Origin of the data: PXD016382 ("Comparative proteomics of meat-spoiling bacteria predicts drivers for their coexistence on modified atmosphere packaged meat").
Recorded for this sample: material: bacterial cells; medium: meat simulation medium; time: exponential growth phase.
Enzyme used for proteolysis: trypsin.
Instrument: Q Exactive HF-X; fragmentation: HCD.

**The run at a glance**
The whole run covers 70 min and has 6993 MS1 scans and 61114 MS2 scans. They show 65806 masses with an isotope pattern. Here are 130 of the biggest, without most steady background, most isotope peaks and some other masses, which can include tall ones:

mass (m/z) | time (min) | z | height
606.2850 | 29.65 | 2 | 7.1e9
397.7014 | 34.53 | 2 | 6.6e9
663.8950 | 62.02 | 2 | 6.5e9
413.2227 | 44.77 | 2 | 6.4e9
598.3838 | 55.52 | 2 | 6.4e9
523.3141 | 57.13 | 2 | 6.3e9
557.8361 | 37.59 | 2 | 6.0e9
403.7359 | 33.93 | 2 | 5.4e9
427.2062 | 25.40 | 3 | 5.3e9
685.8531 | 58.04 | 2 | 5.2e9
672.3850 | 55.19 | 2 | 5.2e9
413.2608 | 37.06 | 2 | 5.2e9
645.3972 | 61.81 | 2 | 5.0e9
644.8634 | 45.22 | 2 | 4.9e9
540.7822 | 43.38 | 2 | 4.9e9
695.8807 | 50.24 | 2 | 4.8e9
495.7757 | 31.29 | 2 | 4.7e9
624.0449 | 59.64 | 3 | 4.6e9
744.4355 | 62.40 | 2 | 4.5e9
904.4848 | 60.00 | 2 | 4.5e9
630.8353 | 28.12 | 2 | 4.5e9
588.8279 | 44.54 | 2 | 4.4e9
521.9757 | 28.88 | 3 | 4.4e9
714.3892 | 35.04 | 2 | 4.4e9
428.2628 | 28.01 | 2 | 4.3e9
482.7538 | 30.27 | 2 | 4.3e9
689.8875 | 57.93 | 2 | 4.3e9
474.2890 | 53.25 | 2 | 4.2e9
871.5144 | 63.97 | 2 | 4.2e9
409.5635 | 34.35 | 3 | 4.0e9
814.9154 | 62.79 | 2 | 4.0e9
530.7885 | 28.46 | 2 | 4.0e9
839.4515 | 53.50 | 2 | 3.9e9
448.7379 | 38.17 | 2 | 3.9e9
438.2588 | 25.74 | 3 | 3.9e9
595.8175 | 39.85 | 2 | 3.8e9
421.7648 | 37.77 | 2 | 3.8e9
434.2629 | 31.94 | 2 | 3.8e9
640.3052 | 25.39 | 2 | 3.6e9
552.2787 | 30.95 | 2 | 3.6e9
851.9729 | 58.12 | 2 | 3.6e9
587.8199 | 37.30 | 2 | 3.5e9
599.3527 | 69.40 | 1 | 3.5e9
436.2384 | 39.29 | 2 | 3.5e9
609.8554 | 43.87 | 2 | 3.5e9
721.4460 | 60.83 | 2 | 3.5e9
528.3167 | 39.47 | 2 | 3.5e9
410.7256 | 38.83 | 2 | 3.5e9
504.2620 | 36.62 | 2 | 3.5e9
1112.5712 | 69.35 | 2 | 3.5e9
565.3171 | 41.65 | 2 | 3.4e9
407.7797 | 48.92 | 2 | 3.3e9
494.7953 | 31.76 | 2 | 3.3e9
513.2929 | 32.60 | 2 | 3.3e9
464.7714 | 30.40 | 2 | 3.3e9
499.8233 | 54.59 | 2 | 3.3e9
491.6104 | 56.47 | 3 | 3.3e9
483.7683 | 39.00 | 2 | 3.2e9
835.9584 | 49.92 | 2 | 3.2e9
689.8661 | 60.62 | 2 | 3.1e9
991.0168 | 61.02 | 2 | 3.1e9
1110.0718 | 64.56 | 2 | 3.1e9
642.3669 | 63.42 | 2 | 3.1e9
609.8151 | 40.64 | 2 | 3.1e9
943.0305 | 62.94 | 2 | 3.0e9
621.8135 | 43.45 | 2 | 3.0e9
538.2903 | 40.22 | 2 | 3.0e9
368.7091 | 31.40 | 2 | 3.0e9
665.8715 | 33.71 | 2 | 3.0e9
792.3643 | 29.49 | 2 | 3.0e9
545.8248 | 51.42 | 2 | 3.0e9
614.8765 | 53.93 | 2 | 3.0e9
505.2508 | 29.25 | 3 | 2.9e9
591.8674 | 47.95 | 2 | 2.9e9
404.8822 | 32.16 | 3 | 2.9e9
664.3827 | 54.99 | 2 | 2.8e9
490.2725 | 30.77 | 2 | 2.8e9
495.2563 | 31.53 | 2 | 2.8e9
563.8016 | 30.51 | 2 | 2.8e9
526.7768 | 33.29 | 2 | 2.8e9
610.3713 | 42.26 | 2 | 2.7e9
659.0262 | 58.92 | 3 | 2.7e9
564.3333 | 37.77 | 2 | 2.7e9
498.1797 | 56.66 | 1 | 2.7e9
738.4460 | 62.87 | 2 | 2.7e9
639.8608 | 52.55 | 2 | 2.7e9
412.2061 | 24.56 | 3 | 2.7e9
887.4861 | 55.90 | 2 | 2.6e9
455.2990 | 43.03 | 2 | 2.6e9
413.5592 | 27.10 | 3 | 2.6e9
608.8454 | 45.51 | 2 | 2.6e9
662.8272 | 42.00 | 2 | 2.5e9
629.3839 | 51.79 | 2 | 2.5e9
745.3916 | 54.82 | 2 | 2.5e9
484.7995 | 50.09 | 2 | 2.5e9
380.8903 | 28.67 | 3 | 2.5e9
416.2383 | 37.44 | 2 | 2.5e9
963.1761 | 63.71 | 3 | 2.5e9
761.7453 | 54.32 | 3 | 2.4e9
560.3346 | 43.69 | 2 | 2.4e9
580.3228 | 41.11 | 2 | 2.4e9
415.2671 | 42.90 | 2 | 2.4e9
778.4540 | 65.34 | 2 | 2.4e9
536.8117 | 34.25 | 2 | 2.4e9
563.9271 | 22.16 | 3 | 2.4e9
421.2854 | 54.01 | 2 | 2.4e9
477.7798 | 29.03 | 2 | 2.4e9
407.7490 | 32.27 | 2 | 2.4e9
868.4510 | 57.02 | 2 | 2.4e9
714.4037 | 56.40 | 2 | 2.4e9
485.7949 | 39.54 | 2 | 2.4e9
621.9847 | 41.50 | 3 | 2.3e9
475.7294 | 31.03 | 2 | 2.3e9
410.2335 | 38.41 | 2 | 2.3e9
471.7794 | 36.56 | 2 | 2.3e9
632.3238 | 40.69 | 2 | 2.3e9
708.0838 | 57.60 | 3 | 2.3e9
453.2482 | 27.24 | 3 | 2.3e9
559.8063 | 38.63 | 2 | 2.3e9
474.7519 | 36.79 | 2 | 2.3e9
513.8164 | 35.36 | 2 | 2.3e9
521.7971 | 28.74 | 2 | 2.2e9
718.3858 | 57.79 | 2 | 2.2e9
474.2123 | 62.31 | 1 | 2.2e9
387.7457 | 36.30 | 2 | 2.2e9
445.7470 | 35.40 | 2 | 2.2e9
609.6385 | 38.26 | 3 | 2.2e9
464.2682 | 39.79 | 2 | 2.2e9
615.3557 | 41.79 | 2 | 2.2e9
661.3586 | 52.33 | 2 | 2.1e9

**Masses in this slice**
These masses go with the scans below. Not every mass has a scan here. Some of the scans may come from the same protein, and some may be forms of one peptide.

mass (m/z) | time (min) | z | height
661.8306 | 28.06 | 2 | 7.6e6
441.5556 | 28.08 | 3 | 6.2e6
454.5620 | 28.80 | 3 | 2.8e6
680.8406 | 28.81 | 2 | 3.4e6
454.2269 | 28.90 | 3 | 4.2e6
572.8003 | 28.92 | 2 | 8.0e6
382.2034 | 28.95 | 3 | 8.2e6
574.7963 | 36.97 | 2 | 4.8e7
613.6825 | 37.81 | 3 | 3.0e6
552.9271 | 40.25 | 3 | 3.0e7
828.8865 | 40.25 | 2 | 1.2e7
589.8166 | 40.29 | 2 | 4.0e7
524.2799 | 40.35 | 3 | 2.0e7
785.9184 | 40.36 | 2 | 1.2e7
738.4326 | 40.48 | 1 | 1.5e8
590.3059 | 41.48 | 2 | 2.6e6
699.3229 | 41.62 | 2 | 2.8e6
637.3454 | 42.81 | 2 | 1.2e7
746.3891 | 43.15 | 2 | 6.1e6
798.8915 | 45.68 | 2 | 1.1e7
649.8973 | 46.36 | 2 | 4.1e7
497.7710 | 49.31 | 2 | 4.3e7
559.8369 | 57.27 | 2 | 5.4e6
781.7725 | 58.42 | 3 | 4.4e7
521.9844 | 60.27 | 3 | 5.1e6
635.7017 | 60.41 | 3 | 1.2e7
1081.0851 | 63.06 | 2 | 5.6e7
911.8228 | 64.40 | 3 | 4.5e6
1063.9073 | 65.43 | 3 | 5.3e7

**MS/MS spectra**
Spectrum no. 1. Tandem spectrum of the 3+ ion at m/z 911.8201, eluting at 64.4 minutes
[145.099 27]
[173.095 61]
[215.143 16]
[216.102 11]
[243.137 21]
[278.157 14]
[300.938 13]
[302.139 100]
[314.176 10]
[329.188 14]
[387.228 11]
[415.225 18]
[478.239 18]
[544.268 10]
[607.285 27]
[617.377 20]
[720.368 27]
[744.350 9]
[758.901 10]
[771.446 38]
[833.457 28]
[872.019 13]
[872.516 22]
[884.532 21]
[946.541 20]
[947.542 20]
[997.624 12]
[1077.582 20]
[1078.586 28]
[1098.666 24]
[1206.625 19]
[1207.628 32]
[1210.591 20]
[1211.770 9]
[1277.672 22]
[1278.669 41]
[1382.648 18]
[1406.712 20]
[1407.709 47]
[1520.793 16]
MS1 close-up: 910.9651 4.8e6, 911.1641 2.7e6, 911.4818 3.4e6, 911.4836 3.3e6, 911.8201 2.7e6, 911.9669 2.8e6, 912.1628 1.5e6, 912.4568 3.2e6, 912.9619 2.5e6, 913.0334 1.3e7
Marked peaks: no assignments
Hits: unidentified

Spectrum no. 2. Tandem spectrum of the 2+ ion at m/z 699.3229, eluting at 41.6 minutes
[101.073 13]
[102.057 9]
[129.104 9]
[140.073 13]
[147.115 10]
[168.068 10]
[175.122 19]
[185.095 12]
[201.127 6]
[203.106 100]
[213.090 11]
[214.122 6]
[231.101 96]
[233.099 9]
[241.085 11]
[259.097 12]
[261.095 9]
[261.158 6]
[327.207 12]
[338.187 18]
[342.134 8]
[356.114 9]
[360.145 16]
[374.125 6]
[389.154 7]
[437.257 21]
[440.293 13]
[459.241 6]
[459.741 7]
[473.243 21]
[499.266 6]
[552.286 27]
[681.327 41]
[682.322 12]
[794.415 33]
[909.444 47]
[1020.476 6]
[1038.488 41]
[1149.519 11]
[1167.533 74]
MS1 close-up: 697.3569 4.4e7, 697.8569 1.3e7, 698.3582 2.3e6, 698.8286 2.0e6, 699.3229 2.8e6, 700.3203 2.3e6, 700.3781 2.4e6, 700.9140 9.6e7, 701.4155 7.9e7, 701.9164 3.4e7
Marked peaks: 175.122 y1 +R; 338.187 y2 +Y; 437.257 y3 +V; 552.286 y4 +D; 681.327 y5 +E; 794.415 y6 +L; 909.444 y7 +D; 1038.488 y8 +E; 1167.533 y9 +E; 231.101 b2 +TE; 360.145 b3 +E; 1020.476 y8-H2O; 1149.519 y9-H2O; 213.090 b2-H2O; 342.134 b3-H2O; 203.106 a2; 241.085 internal-EE-H2O; 259.097 internal-EE; 356.114 internal-EED-H2O; 374.125 internal-EED; 102.057 imm(E)
Hits: {"TEEEDLEDVYR": "fairly confident"}
From: Nucleoid occlusion protein (noc, A0A2R8A4P8)

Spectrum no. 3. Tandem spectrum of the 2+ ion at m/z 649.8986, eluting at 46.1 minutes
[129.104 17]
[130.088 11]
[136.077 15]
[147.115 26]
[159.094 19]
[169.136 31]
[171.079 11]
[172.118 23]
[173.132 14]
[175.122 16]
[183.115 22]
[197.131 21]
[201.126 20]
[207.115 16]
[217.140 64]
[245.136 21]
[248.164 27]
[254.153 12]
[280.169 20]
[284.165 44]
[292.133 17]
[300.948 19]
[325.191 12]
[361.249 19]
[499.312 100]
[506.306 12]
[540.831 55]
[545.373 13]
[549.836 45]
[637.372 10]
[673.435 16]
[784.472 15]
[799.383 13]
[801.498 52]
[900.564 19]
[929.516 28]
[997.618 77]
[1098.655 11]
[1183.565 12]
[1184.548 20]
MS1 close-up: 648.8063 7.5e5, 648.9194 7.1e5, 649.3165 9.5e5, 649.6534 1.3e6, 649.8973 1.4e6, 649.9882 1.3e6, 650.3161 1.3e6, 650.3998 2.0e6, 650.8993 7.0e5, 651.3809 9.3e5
Marked peaks: 147.115 y1 +K; 248.164 y2 +T; 361.249 y3 +L; 545.373 y5 +AL; 673.435 y6 +Q; 801.498 y7 +Q; 900.564 y8 +V; 997.618 y9 +P; 499.312 y9 2+; 549.836 y10 2+ +T; 201.126 b2 +LS; 129.104 y1-H2O; 130.088 y1-NH3; 784.472 y7-NH3; 540.831 y10-H2O 2+; 183.115 b2-H2O; 284.165 b3-H2O; 173.132 a2; 169.136 internal-PV-CO; 197.131 internal-PV; 325.191 internal-PVQ; 637.372 internal-PVQQAL
Hits: {"LSTPVQQALLTK": "confident"}
From: Nucleoid occlusion protein (noc, A0A2R8A4P8)

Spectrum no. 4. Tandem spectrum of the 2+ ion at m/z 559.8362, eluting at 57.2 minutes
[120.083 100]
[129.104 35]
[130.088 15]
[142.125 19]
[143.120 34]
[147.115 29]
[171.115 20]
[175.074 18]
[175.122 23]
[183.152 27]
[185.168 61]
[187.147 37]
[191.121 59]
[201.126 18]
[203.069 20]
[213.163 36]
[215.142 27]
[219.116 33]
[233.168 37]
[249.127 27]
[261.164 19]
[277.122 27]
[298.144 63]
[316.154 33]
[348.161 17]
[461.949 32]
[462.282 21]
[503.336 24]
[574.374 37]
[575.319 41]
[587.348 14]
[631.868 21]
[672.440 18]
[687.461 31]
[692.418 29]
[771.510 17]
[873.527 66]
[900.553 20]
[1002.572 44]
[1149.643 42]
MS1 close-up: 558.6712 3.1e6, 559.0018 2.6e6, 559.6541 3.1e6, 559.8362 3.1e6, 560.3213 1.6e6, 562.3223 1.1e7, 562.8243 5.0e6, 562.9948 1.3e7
Marked peaks: 147.115 y1 +K; 672.440 y6; 771.510 y7 +V; 900.553 y8 +E; 219.116 b2 +AF; 348.161 b3 +E; 129.104 y1-H2O; 130.088 y1-NH3; 201.126 y2-NH3; 191.121 a2; 120.083 imm(F)
Hits: {"AFEVVEILAK": "fairly confident"}
From: Putative hemin import ATP-binding protein HrtA (CKN69_12010, A0A2R8A180)

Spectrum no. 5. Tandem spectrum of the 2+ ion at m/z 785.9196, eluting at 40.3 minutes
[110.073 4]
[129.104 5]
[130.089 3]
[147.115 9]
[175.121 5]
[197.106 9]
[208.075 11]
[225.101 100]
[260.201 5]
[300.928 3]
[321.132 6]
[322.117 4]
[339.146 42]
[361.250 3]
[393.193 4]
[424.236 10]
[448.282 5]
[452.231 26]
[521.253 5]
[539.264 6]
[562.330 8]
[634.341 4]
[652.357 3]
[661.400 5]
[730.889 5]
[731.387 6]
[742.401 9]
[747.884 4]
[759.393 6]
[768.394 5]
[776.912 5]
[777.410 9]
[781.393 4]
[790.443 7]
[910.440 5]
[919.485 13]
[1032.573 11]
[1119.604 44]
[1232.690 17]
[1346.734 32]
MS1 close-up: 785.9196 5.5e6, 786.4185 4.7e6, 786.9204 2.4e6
Marked peaks: 147.115 y1 +K; 260.201 y2 +I; 361.250 y3 +T; 448.282 y4 +S; 562.330 y5 +N; 661.400 y6 +V; 790.443 y7 +E; 919.485 y8 +E; 1032.573 y9 +L; 1119.604 y10 +S; 1232.690 y11 +I; 1346.734 y12 +N; 742.401 y13 2+ +H; 225.101 b2 +SH; 339.146 b3 +N; 452.231 b4 +I; 539.264 b5 +S; 781.393 b7 +LE; 910.440 b8 +E; 129.104 y1-H2O; 130.089 y1-NH3; 321.132 b3-H2O; 322.117 b3-NH3; 521.253 b5-H2O; 634.341 b6-H2O; 197.106 a2; 424.236 a4; 776.912 p-H2O 2+; 777.410 p-NH3 2+; 110.073 imm(H)
Hits: {"SHNISLEEVNSTIK": "confident"}
From: Divalent metal cation transporter MntH (mntH, A0A7Z8G402)

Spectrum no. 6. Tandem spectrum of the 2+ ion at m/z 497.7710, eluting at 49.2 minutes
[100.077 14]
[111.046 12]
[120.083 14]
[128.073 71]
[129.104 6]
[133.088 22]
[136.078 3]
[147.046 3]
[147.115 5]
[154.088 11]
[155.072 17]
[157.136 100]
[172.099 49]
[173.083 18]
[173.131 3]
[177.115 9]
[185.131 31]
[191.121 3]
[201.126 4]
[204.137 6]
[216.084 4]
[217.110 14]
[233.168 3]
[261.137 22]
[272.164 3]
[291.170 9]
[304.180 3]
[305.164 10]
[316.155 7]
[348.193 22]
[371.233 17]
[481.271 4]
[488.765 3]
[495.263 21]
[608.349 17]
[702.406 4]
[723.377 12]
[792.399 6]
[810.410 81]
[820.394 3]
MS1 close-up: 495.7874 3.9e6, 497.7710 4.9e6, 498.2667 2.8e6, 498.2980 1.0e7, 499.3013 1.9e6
Marked peaks: 147.115 y1 +K; 204.137 y2 +G; 291.170 y3 +S; 348.193 y4 +G; 495.263 y5 +F; 608.349 y6 +L; 723.377 y7 +D; 810.410 y8 +S; 185.131 b2 +AL; 272.164 b3 +S; 129.104 y1-H2O; 792.399 y8-H2O; 157.136 a2; 488.765 p-H2O 2+; 173.131 internal-LS-CO; 201.126 internal-LS; 316.155 internal-LSD; 120.083 imm(F)
Hits: {"ALSDLFGSGK": "confident"}
From: Nucleoid occlusion protein (noc, A0A2R8A4P8)

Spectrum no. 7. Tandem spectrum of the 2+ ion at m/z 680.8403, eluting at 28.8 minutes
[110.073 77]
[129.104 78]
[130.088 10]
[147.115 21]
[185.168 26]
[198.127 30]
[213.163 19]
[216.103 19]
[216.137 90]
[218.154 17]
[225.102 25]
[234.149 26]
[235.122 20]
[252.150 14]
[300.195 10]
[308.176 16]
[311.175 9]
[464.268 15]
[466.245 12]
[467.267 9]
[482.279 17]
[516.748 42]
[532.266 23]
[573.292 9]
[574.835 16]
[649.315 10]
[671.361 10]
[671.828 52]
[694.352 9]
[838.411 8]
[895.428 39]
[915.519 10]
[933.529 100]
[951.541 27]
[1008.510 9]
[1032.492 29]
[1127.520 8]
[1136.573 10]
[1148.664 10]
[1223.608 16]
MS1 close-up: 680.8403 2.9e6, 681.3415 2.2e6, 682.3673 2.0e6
Marked peaks: 147.115 y1 +K; 234.149 y2 +S; 694.352 y6; 838.411 y8 +GS; 895.428 y9 +G; 1032.492 y10 +H; 516.748 y10 2+; 573.292 y11 2+ +L; 216.103 b2 +NT; 466.245 b4 +LH; 1127.520 b11; 129.104 y1-H2O; 130.088 y1-NH3; 216.137 y2-H2O; 311.175 b3-H2O; 649.315 b7-H2O; 671.828 p-H2O 2+; 308.176 internal-LHG; 110.073 imm(H)
Hits: {"NTLHGGSPSFESK": "confident"}
From: Aldose 1-epimerase (CKN69_06425, A0A7Z8D099)

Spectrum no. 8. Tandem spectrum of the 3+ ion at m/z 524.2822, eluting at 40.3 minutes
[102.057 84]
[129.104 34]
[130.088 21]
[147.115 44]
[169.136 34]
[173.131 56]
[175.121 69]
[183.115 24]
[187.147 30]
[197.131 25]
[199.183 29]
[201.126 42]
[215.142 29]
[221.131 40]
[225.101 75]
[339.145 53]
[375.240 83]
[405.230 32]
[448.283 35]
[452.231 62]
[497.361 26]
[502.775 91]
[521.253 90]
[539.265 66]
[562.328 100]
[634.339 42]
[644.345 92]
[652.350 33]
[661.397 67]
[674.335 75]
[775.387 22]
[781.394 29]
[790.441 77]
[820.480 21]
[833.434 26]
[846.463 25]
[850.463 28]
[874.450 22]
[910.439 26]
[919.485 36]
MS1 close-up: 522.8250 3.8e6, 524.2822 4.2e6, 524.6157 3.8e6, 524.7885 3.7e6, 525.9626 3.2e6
The same neutral mass as scan 5, at another charge and at about the same time. The peaks in common include that scan's b7, b8, y1, y4, y5, y6, y7 and y8.
Marked peaks: 147.115 y1 +K; 448.283 y4 +STI; 562.328 y5 +N; 661.397 y6 +V; 790.441 y7 +E; 919.485 y8 +E; 225.101 b2 +SH; 339.145 b3 +N; 452.231 b4 +I; 539.265 b5 +S; 652.350 b6 +L; 781.394 b7 +E; 910.439 b8 +E; 129.104 y1-H2O; 130.088 y1-NH3; 521.253 b5-H2O; 634.339 b6-H2O; 173.131 internal-IS-CO; 183.115 internal-IS-H2O; 187.147 internal-TI-CO; 197.131 internal-TI-H2O; 201.126 internal-IS; 215.142 internal-TI; 102.057 imm(E)
Hits: {"SHNISLEEVNSTIK": "confident"}
From: Divalent metal cation transporter MntH (mntH, A0A7Z8G402)

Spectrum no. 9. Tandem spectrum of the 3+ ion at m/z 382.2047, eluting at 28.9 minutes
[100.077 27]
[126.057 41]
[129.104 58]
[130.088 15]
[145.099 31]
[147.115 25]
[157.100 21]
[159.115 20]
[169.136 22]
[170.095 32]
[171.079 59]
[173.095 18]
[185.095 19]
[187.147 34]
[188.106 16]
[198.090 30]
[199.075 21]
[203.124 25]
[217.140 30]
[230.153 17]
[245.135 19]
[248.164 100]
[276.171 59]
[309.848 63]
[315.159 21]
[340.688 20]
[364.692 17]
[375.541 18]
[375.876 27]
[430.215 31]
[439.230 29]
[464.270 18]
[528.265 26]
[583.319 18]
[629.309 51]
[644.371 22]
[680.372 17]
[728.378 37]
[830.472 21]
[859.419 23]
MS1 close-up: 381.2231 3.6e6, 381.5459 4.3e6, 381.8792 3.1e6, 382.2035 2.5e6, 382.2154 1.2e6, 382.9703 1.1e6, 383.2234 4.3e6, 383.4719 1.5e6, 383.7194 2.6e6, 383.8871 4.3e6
Marked peaks: 276.171 y2 +TR; 528.265 y4 +HD; 629.309 y5 +T; 315.159 y5 2+; 728.378 y6 +V; 364.692 y6 2+; 859.419 y7 +M; 430.215 y7 2+; 173.095 b2 +AT; 145.099 a2
Hits: {"ATIMVTHDTR": "confident"}
From: Putative hemin import ATP-binding protein HrtA (CKN69_12010, A0A2R8A180)

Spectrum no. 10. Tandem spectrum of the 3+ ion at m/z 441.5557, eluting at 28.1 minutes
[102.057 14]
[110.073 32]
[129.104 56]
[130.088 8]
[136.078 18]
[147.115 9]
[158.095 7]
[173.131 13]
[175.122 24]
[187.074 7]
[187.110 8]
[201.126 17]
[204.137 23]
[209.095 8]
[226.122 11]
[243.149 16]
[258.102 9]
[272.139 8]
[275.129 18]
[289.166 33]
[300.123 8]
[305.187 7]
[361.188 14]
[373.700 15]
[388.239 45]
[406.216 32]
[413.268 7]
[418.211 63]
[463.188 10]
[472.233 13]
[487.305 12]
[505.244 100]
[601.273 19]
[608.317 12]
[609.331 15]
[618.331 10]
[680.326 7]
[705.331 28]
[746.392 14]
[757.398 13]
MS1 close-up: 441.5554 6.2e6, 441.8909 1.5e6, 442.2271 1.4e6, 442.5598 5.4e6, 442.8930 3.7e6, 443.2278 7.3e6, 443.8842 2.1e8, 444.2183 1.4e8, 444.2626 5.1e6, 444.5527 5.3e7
Marked peaks: 175.122 y1 +R; 361.188 y3 +GE; 418.211 y4 +G; 505.244 y5 +S; 618.331 y6 +L; 243.149 b2 +NK; 406.216 b3 +Y; 705.331 b6 +PSD; 158.095 y1-NH3; 226.122 b2-NH3; 173.131 internal-LS-CO; 187.074 internal-GE; 201.126 internal-LS; 300.123 internal-PSD; 463.188 internal-YPSD; 102.057 imm(E); 136.078 imm(Y)
Hits: {"NKYPSDLSGGER": "confident"}
From: Putative hemin import ATP-binding protein HrtA (CKN69_12010, A0A2R8A180)

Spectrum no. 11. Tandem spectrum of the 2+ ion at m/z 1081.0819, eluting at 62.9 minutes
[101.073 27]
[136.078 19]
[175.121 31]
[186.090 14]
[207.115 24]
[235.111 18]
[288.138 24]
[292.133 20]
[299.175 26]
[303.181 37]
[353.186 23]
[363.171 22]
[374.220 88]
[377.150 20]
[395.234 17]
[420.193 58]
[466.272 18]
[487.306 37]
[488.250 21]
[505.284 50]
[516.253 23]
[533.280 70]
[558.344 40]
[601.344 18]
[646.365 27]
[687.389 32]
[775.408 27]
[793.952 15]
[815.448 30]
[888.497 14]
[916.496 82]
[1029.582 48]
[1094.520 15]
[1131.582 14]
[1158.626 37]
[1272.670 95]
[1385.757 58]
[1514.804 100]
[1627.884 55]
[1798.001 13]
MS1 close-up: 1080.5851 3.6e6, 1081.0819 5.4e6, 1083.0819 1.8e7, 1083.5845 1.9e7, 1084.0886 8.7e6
Marked peaks: 175.121 y1 +R; 303.181 y2 +Q; 374.220 y3 +A; 487.306 y4 +L; 558.344 y5 +A; 687.389 y6 +E; 815.448 y7 +Q; 916.496 y8 +T; 1029.582 y9 +I; 1158.626 y10 +E; 1272.670 y11 +N; 1385.757 y12 +L; 1514.804 y13 +E; 1627.884 y14 +I; 1798.001 y16 +GL; 235.111 b2 +AY; 363.171 b3 +Q; 420.193 b4 +G; 533.280 b5 +L; 646.365 b6 +I; 775.408 b7 +E; 888.497 b8 +L; 1131.582 b10 +NE; 516.253 b5-NH3; 207.115 a2; 505.284 a5; 186.090 internal-QG; 292.133 internal-YQ; 299.175 internal-QGL; 101.073 imm(Q); 136.078 imm(Y)
Hits: {"AYQGLIELNEITQEALAQR picked at isotope +1": "confident"}
From: Nucleoid occlusion protein (noc, A0A2R8A4P8)

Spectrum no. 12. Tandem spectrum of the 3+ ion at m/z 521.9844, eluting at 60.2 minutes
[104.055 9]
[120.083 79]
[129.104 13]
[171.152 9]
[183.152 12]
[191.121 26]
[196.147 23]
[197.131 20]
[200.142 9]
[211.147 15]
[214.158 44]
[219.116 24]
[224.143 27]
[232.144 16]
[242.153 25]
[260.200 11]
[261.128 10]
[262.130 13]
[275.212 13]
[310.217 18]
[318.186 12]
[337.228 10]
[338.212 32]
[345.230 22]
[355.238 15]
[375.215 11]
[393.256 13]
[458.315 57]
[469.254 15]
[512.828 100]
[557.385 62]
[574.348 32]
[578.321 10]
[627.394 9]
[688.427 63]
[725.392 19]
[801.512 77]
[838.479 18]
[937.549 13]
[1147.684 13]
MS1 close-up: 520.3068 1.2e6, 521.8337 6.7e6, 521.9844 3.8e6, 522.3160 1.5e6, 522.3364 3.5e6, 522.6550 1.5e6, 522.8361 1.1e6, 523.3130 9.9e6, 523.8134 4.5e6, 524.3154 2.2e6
Marked peaks: 275.212 y2 +KK; 578.321 y5 +TSD; 725.392 y6 +F; 838.479 y7 +L; 937.549 y8 +V; 1147.684 y10 +PL; 574.348 y10 2+; 219.116 b2 +FA; 318.186 b3 +V; 627.394 b6 +VPL; 129.104 y1-H2O; 191.121 a2; 310.217 internal-VPL; 120.083 imm(F)
Hits: {"FAVVPLVLFTSDKK": "confident"}
From: Divalent metal cation transporter MntH (mntH, A0A7Z8G402)

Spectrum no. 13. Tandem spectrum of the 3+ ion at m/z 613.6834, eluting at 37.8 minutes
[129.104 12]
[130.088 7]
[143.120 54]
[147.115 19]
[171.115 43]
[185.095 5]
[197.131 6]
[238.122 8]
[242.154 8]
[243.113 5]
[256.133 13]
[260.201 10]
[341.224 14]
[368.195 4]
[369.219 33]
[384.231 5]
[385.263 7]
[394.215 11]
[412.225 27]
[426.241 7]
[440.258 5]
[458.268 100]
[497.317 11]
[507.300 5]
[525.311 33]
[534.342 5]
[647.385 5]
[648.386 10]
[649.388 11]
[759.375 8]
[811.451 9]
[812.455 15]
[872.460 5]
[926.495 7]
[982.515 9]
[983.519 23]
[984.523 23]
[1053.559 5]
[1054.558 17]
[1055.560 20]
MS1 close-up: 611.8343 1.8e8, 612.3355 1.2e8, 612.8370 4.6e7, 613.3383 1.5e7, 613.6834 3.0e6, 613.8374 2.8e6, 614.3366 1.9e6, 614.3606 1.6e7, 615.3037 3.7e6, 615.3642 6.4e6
Marked peaks: no assignments
Hits: no confident match

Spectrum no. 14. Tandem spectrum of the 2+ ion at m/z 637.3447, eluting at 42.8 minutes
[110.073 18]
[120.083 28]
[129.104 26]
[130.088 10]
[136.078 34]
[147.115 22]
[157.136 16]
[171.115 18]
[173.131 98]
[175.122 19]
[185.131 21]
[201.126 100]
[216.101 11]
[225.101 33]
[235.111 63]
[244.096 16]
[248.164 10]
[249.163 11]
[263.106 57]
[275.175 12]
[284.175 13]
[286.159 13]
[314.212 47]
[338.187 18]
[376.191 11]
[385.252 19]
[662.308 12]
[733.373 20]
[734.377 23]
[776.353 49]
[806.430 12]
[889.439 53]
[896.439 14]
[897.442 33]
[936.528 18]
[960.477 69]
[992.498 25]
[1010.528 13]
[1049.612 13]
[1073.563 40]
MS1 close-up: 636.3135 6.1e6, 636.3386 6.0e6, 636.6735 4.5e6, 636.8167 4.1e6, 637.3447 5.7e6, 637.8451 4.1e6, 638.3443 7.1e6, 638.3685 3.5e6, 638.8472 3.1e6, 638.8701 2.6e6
Marked peaks: 147.115 y1 +K; 275.175 y2 +Q; 662.308 y5 +EEE; 776.353 y6 +N; 889.439 y7 +L; 960.477 y8 +A; 1073.563 y9 +L; 201.126 b2 +SL; 314.212 b3 +L; 385.252 b4 +A; 129.104 y1-H2O; 130.088 y1-NH3; 173.131 a2; 157.136 internal-LA-CO; 185.131 internal-LA; 216.101 internal-NE-CO; 244.096 internal-NE
Hits: {"SLLALNEEEQK": "confident"}
From: Nucleoid occlusion protein (noc, A0A2R8A4P8)

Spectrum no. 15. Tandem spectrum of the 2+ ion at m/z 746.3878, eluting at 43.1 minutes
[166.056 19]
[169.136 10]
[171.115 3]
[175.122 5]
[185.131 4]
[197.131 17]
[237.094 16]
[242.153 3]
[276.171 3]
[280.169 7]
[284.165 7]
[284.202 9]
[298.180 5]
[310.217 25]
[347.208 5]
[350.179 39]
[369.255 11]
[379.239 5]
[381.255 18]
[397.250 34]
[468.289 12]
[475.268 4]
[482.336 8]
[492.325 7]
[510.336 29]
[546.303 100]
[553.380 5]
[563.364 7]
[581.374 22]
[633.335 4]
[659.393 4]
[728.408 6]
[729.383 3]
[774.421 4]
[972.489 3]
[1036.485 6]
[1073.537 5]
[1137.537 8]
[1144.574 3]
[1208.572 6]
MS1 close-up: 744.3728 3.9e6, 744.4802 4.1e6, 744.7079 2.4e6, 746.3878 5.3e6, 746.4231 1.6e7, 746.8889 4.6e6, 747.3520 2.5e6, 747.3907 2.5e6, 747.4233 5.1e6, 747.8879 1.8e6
Marked peaks: 175.122 y1 +R; 276.171 y2 +T; 347.208 y3 +A; 475.268 y4 +Q; 546.303 y5 +A; 659.393 y6 +L; 774.421 y7 +D; 1036.485 y9 +DM(ox); 1137.537 y10 +T; 1208.572 y11 +A; 171.115 b2 +LG; 284.202 b3 +I; 972.489 y9-CH4SO; 1073.537 y10-CH4SO; 1144.574 y11-CH4SO; 242.153 internal-GIA
Hits: {"LGIATDM(ox)DLAQATR": "confident"}
From: Divalent metal cation transporter MntH (mntH, A0A7Z8G402)

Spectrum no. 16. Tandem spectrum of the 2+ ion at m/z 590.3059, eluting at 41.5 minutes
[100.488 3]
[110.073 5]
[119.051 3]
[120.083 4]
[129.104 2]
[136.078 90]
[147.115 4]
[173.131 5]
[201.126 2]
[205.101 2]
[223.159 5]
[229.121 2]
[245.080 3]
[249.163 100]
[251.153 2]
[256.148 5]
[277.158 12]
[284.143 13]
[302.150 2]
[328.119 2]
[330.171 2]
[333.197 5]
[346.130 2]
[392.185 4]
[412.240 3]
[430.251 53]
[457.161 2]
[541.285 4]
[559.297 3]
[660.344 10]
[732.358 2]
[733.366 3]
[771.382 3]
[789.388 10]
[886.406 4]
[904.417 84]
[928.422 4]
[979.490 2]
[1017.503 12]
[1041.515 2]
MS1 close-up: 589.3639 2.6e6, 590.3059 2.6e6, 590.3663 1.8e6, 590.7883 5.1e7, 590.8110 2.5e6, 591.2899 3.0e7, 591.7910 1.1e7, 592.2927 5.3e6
Marked peaks: no assignments
Hits: no peptide assigned

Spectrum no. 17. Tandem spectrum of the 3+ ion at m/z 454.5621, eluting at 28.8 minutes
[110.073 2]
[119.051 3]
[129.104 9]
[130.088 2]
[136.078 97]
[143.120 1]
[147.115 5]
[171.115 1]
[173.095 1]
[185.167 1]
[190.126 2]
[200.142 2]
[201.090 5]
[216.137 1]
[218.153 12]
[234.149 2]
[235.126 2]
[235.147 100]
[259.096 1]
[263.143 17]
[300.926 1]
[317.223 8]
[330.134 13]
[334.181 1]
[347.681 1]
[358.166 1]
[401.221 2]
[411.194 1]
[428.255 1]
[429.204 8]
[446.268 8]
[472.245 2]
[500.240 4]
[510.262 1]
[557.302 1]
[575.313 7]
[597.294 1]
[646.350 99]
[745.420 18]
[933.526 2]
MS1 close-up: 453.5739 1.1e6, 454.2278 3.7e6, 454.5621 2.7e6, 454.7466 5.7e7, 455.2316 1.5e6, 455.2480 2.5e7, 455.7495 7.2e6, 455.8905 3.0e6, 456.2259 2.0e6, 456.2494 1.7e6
Marked peaks: 147.115 y1 +K; 234.149 y2 +S; 510.262 y4 +FE; 597.294 y5 +S; 130.088 y1-NH3; 216.137 y2-H2O; 173.095 y3-H2O 2+; 411.194 y8-NH3 2+; 110.073 imm(H)
Hits: {"NTLHGGSPSFESK picked at isotope +1": "leaning"}
From: Aldose 1-epimerase (CKN69_06425, A0A7Z8D099), if the peptide is right

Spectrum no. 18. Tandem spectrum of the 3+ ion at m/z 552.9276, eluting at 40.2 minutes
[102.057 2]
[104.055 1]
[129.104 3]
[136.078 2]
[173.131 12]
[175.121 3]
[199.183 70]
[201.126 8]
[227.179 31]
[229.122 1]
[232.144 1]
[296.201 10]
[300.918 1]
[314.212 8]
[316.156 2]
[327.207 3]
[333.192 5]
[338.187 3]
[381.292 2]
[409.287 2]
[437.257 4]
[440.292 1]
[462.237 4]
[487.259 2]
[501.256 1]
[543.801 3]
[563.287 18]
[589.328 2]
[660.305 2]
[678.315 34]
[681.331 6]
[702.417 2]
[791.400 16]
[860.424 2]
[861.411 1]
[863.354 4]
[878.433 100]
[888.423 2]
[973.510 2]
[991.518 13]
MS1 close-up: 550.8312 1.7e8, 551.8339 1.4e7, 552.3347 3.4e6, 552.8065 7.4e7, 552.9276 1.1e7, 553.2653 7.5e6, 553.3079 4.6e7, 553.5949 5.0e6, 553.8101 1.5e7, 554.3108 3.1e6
Compared with scan 2, this peptide measures about 259.13 Da heavier. Recurring here: scan 2's y1, y2, y3 and y5.
Marked peaks: 175.121 y1 +R; 338.187 y2 +Y; 437.257 y3 +V; 681.331 y5 +ED; 863.354 b7; 102.057 imm(E); 104.055 imm(M); 136.078 imm(Y)
Hits: {"MKTEEEDLEDVYR": "fairly confident"}
From: Nucleoid occlusion protein (noc, A0A2R8A4P8)
Probable second peptide in the scan: ILSIDTETGR (2+), giving 227.179 b2; 232.144 y2; 314.212 b3; 333.192 y3; 462.237 y4; 563.287 y5; 678.315 y6; 791.400 y7; 878.433 y8; 991.518 y9

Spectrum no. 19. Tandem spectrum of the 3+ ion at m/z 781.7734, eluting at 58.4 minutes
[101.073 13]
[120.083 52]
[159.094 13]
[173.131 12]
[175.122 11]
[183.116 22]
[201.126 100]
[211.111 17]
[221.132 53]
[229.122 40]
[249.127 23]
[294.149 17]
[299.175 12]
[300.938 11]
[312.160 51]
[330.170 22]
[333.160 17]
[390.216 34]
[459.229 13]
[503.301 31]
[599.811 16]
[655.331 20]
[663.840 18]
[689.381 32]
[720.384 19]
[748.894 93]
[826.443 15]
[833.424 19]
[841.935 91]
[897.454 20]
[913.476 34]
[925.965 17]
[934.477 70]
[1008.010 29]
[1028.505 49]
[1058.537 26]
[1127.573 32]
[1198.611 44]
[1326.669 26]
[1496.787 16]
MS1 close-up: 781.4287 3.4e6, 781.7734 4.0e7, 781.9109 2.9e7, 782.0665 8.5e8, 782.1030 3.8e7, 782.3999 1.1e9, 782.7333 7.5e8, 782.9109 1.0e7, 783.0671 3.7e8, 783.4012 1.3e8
Marked peaks: no assignments
Hits: no reliable match

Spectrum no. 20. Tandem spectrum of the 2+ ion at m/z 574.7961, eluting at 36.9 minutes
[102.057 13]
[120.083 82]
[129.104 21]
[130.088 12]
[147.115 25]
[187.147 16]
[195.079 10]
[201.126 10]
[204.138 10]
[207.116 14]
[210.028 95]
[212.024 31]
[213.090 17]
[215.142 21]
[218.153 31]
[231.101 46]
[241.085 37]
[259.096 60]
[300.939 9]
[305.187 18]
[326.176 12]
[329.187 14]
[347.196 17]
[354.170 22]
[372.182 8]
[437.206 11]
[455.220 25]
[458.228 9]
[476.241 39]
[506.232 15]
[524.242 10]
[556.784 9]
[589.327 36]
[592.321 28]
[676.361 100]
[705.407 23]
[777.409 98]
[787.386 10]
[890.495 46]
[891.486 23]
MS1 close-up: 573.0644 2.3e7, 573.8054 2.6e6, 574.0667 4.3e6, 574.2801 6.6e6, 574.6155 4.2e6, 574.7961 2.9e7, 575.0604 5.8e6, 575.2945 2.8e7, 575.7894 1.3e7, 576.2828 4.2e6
Marked peaks: 147.115 y1 +K; 218.153 y2 +A; 347.196 y3 +E; 476.241 y4 +E; 589.327 y5 +I; 676.361 y6 +S; 777.409 y7 +T; 890.495 y8 +L; 259.096 b2 +EE; 372.182 b3 +L; 129.104 y1-H2O; 130.088 y1-NH3; 201.126 y2-NH3; 329.187 y3-H2O; 458.228 y4-H2O; 241.085 b2-H2O; 354.170 b3-H2O; 455.220 b4-H2O; 102.057 a1; 231.101 a2; 187.147 internal-LT-CO; 215.142 internal-LT
Hits: {"EELTSIEEAK": "confident"}
From: Nucleoid occlusion protein (noc, A0A2R8A4P8)

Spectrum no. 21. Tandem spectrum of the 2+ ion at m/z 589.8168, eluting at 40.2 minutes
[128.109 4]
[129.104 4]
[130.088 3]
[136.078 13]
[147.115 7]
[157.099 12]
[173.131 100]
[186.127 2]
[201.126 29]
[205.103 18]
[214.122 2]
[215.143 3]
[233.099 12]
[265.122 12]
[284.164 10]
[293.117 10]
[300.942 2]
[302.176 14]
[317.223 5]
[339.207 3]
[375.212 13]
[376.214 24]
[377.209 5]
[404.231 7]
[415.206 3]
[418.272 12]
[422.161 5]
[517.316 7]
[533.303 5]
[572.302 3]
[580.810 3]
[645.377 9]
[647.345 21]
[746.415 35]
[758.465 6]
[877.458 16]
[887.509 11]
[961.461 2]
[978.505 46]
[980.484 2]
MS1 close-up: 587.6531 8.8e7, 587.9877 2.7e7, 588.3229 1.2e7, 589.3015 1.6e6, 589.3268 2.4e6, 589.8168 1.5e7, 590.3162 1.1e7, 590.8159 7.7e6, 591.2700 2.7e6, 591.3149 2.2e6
Marked peaks: 147.115 y1 +K; 317.223 y3 +GI; 418.272 y4 +T; 533.303 y5 +D; 647.345 y6 +N; 746.415 y7 +V; 877.458 y8 +M; 978.505 y9 +T; 201.126 b2 +SI; 302.176 b3 +T; 129.104 y1-H2O; 130.088 y1-NH3; 284.164 b3-H2O; 415.206 b4-H2O; 173.131 a2; 580.810 p-H2O 2+; 186.127 internal-VN-CO; 205.103 internal-TM-CO; 214.122 internal-VN; 215.143 internal-IT; 233.099 internal-TM
Hits: {"SITMVNDTGIK": "confident"}
From: Nucleoid occlusion protein (noc, A0A2R8A4P8)
Probable second peptide in the scan: YEELQITAGR (2+), giving 293.117 b2; 404.231 y4; 422.161 b3; 517.316 y5; 645.377 y6; 758.465 y7; 887.509 y8

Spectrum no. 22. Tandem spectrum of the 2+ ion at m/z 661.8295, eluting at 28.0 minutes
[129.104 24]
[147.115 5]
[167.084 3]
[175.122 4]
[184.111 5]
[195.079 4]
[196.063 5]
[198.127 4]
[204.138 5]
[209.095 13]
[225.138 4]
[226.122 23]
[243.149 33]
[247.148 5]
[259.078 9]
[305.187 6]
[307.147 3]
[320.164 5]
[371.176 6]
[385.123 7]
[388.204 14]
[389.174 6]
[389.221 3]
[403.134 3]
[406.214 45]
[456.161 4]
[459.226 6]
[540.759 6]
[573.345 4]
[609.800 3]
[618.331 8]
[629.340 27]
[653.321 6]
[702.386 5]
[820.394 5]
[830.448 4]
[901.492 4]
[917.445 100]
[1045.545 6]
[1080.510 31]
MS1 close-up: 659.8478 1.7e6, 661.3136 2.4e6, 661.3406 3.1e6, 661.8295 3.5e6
Same neutral mass as scan 10, in a different charge state and at about the same time. Recurring here: scan 10's b2, b3, y1 and y6.
Marked peaks: 175.122 y1 +R; 618.331 y6; 820.394 y8 +SD; 917.445 y9 +P; 459.226 y9 2+; 1080.510 y10 +Y; 540.759 y10 2+; 243.149 b2 +NK; 406.214 b3 +Y; 225.138 b2-H2O; 226.122 b2-NH3; 388.204 b3-H2O; 653.321 p-NH3 2+
Hits: {"NKYPSDLSGGER": "fairly confident"}
From: Putative hemin import ATP-binding protein HrtA (CKN69_12010, A0A2R8A180)
Probable second peptide in the scan: EM(ox)GSAQEALNQK (2+), giving 147.115 y1; 389.221 y3; 573.345 y5; 702.386 y6; 830.448 y7; 901.492 y8; 1045.545 y10

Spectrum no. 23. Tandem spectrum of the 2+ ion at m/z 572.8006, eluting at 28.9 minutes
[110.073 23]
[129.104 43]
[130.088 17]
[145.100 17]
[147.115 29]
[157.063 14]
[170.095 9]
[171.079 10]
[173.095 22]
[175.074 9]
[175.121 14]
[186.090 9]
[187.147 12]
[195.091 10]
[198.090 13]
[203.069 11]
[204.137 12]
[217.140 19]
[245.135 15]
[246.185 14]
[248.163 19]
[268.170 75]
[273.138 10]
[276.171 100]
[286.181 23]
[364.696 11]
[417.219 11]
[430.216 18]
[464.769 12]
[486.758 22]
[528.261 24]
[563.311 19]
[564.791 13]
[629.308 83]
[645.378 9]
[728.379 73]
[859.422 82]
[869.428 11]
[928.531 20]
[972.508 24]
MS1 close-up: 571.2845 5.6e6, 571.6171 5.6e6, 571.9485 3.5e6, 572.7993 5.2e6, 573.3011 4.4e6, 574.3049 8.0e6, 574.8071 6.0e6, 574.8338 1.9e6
The same neutral mass as scan 9, in a different charge state and at about the same time. Shared peaks include scan 9's b2, y2, y4, y5, y6, y6 2+, y7 and y7 2+.
Marked peaks: 175.121 y1 +R; 276.171 y2 +T; 528.261 y4 +HD; 629.308 y5 +T; 728.379 y6 +V; 364.696 y6 2+; 859.422 y7 +M; 430.216 y7 2+; 972.508 y8 +I; 486.758 y8 2+; 173.095 b2 +AT; 286.181 b3 +I; 417.219 b4 +M; 869.428 b8; 268.170 b3-H2O; 145.100 a2; 217.140 internal-IM-CO; 245.135 internal-IM; 110.073 imm(H)
Hits: {"ATIMVTHDTR": "confident"}
From: Putative hemin import ATP-binding protein HrtA (CKN69_12010, A0A2R8A180)

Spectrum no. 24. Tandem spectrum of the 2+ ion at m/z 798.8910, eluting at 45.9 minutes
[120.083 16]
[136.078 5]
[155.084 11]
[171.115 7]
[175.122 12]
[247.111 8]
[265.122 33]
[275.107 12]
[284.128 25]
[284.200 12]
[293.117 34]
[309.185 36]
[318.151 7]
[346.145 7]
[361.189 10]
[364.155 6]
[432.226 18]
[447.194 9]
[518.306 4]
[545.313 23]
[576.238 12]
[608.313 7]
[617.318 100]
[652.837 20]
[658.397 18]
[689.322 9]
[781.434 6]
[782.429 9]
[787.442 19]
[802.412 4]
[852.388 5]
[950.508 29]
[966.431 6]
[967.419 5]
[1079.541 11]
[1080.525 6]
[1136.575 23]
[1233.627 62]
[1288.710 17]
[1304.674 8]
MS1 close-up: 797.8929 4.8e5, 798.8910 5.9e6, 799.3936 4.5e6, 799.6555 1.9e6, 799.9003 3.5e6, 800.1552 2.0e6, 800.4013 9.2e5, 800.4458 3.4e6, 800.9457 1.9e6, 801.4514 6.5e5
Marked peaks: 175.122 y1 +R; 361.189 y3 +GE; 432.226 y4 +A; 545.313 y5 +I; 658.397 y6 +I; 787.442 y7 +E; 950.508 y8 +Y; 1136.575 y10 +GE; 1233.627 y11 +P; 617.318 y11 2+; 1304.674 y12 +A; 652.837 y12 2+; 293.117 b2 +EY; 364.155 b3 +A; 608.313 y11-H2O 2+; 275.107 b2-H2O; 346.145 b3-H2O; 265.122 a2; 155.084 internal-PG; 284.128 internal-PGE; 447.194 internal-PGEY; 576.238 internal-PGEYE; 689.322 internal-PGEYEI; 136.078 imm(Y)
Hits: {"EYAPGEYEIIAGER": "confident"}
From: Nucleoid occlusion protein (noc, A0A2R8A4P8)
Probable second peptide in the scan: AVLYAINGGVDEM(ox)TK (2+), giving 171.115 b2; 284.200 b3; 518.306 b5; 852.388 y8; 966.431 y9

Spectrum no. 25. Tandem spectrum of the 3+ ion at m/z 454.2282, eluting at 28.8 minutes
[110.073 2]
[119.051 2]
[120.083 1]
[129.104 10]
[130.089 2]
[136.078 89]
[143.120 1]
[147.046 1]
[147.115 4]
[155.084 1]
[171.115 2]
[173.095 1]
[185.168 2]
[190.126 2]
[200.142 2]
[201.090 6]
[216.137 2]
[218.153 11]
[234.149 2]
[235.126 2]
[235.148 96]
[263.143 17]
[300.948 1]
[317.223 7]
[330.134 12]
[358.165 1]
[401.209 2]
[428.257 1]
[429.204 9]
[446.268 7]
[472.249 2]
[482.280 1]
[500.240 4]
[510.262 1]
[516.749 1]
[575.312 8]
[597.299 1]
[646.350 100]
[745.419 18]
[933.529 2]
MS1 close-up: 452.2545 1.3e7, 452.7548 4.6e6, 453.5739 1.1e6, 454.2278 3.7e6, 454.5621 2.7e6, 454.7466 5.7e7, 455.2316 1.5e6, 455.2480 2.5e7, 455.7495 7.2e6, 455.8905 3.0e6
The same neutral mass as scan 7, at another charge and at about the same time. Shared peaks include that scan's y1, y2 and y10 2+.
Marked peaks: 147.115 y1 +K; 234.149 y2 +S; 510.262 y4 +FE; 597.299 y5 +S; 516.749 y10 2+; 129.104 y1-H2O; 130.089 y1-NH3; 216.137 y2-H2O; 173.095 y3-H2O 2+; 110.073 imm(H); 120.083 imm(F)
Hits: {"NTLHGGSPSFESK": "fairly confident"}
From: Aldose 1-epimerase (CKN69_06425, A0A7Z8D099)
Probable second peptide in the scan: YVAEEVAK (2+), giving 218.153 y2; 263.143 b2; 317.223 y3; 446.268 y4; 575.312 y5; 646.350 y6; 745.419 y7

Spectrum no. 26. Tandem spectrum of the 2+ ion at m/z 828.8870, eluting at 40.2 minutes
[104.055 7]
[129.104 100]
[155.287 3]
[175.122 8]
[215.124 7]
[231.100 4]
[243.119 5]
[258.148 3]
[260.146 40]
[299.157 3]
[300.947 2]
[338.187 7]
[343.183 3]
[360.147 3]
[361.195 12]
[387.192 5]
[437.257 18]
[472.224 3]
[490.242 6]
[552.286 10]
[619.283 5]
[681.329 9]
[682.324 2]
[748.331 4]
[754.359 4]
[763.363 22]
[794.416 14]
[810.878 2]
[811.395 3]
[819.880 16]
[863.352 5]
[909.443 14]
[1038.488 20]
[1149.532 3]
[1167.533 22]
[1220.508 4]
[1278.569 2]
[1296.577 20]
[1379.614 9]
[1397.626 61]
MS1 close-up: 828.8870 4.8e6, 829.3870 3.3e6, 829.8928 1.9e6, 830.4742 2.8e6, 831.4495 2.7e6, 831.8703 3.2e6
The same neutral mass as scan 18, in a different charge state and at about the same time. Recurring here: that scan's b7, y1, y2, y3 and y5.
Marked peaks: 175.122 y1 +R; 338.187 y2 +Y; 437.257 y3 +V; 552.286 y4 +D; 681.329 y5 +E; 794.416 y6 +L; 909.443 y7 +D; 1038.488 y8 +E; 1167.533 y9 +E; 1296.577 y10 +E; 1397.626 y11 +T; 763.363 y12 2+ +K; 260.146 b2 +MK; 361.195 b3 +T; 490.242 b4 +E; 619.283 b5 +E; 748.331 b6 +E; 863.352 b7 +D; 1220.508 b10 +LED; 1149.532 y9-H2O; 1278.569 y10-H2O; 1379.614 y11-H2O; 754.359 y12-H2O 2+; 243.119 b2-NH3; 343.183 b3-H2O; 472.224 b4-H2O; 819.880 p-H2O 2+; 231.100 internal-TE; 360.147 internal-TEE; 104.055 imm(M)
Hits: {"MKTEEEDLEDVYR": "confident"}
From: Nucleoid occlusion protein (noc, A0A2R8A4P8)

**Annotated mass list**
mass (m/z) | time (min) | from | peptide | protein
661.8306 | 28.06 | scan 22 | NKYPSDLSGGER | Putative hemin import ATP-binding protein HrtA (A0A2R8A180)
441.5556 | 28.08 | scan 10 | NKYPSDLSGGER | Putative hemin import ATP-binding protein HrtA (A0A2R8A180)
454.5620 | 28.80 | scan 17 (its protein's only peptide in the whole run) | NTLHGGSPSFESK picked at isotope +1 (uncertain) | Aldose 1-epimerase (A0A7Z8D099), if the peptide is right (rests on one peptide)
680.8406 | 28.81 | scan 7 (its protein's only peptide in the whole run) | NTLHGGSPSFESK | Aldose 1-epimerase (A0A7Z8D099) (rests on one peptide)
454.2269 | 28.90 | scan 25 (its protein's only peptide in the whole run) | NTLHGGSPSFESK | Aldose 1-epimerase (A0A7Z8D099) (rests on one peptide)
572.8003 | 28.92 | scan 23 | ATIMVTHDTR | Putative hemin import ATP-binding protein HrtA (A0A2R8A180)
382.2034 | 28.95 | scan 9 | ATIMVTHDTR | Putative hemin import ATP-binding protein HrtA (A0A2R8A180)
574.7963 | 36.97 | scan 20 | EELTSIEEAK | noc
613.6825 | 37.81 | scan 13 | not assigned | -
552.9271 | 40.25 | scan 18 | MKTEEEDLEDVYR | noc
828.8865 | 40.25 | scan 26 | MKTEEEDLEDVYR | noc
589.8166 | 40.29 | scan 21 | SITMVNDTGIK | noc
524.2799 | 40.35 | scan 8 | SHNISLEEVNSTIK | mntH
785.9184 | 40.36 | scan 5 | SHNISLEEVNSTIK | mntH
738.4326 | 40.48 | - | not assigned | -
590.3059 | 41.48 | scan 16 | not assigned | -
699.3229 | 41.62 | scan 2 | TEEEDLEDVYR | noc
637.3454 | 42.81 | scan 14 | SLLALNEEEQK | noc
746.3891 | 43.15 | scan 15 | LGIATDM(ox)DLAQATR | mntH
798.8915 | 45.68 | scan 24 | EYAPGEYEIIAGER | noc
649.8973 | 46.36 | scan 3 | LSTPVQQALLTK | noc
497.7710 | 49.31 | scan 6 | ALSDLFGSGK | noc
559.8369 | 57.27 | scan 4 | AFEVVEILAK | Putative hemin import ATP-binding protein HrtA (A0A2R8A180)
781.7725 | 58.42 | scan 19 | not assigned | -
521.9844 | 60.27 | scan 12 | FAVVPLVLFTSDKK | mntH
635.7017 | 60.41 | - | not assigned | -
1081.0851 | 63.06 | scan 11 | AYQGLIELNEITQEALAQR picked at isotope +1 | noc
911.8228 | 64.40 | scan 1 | not assigned | -
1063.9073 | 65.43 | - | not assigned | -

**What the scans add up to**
- Scans 2, 3, 6, 11, 14, 18, 20, 21, 24 and 26: 9 peptides of Nucleoid occlusion protein (noc, A0A2R8A4P8). These scans cover residues 2-11, 85-98, 135-163, 180-191, 200-210 and 266-289 of its 300 residues.
- Scans 4, 9, 10, 22 and 23: 3 peptides of Putative hemin import ATP-binding protein HrtA (CKN69_12010, A0A2R8A180). These scans cover residues 136-147, 177-186 and 194-203 of its 223 residues.
- Scans 5, 8, 12 and 15: 3 peptides of Divalent metal cation transporter MntH (mntH, A0A7Z8G402). These scans cover residues 16-29, 95-108 and 396-409 of its 450 residues.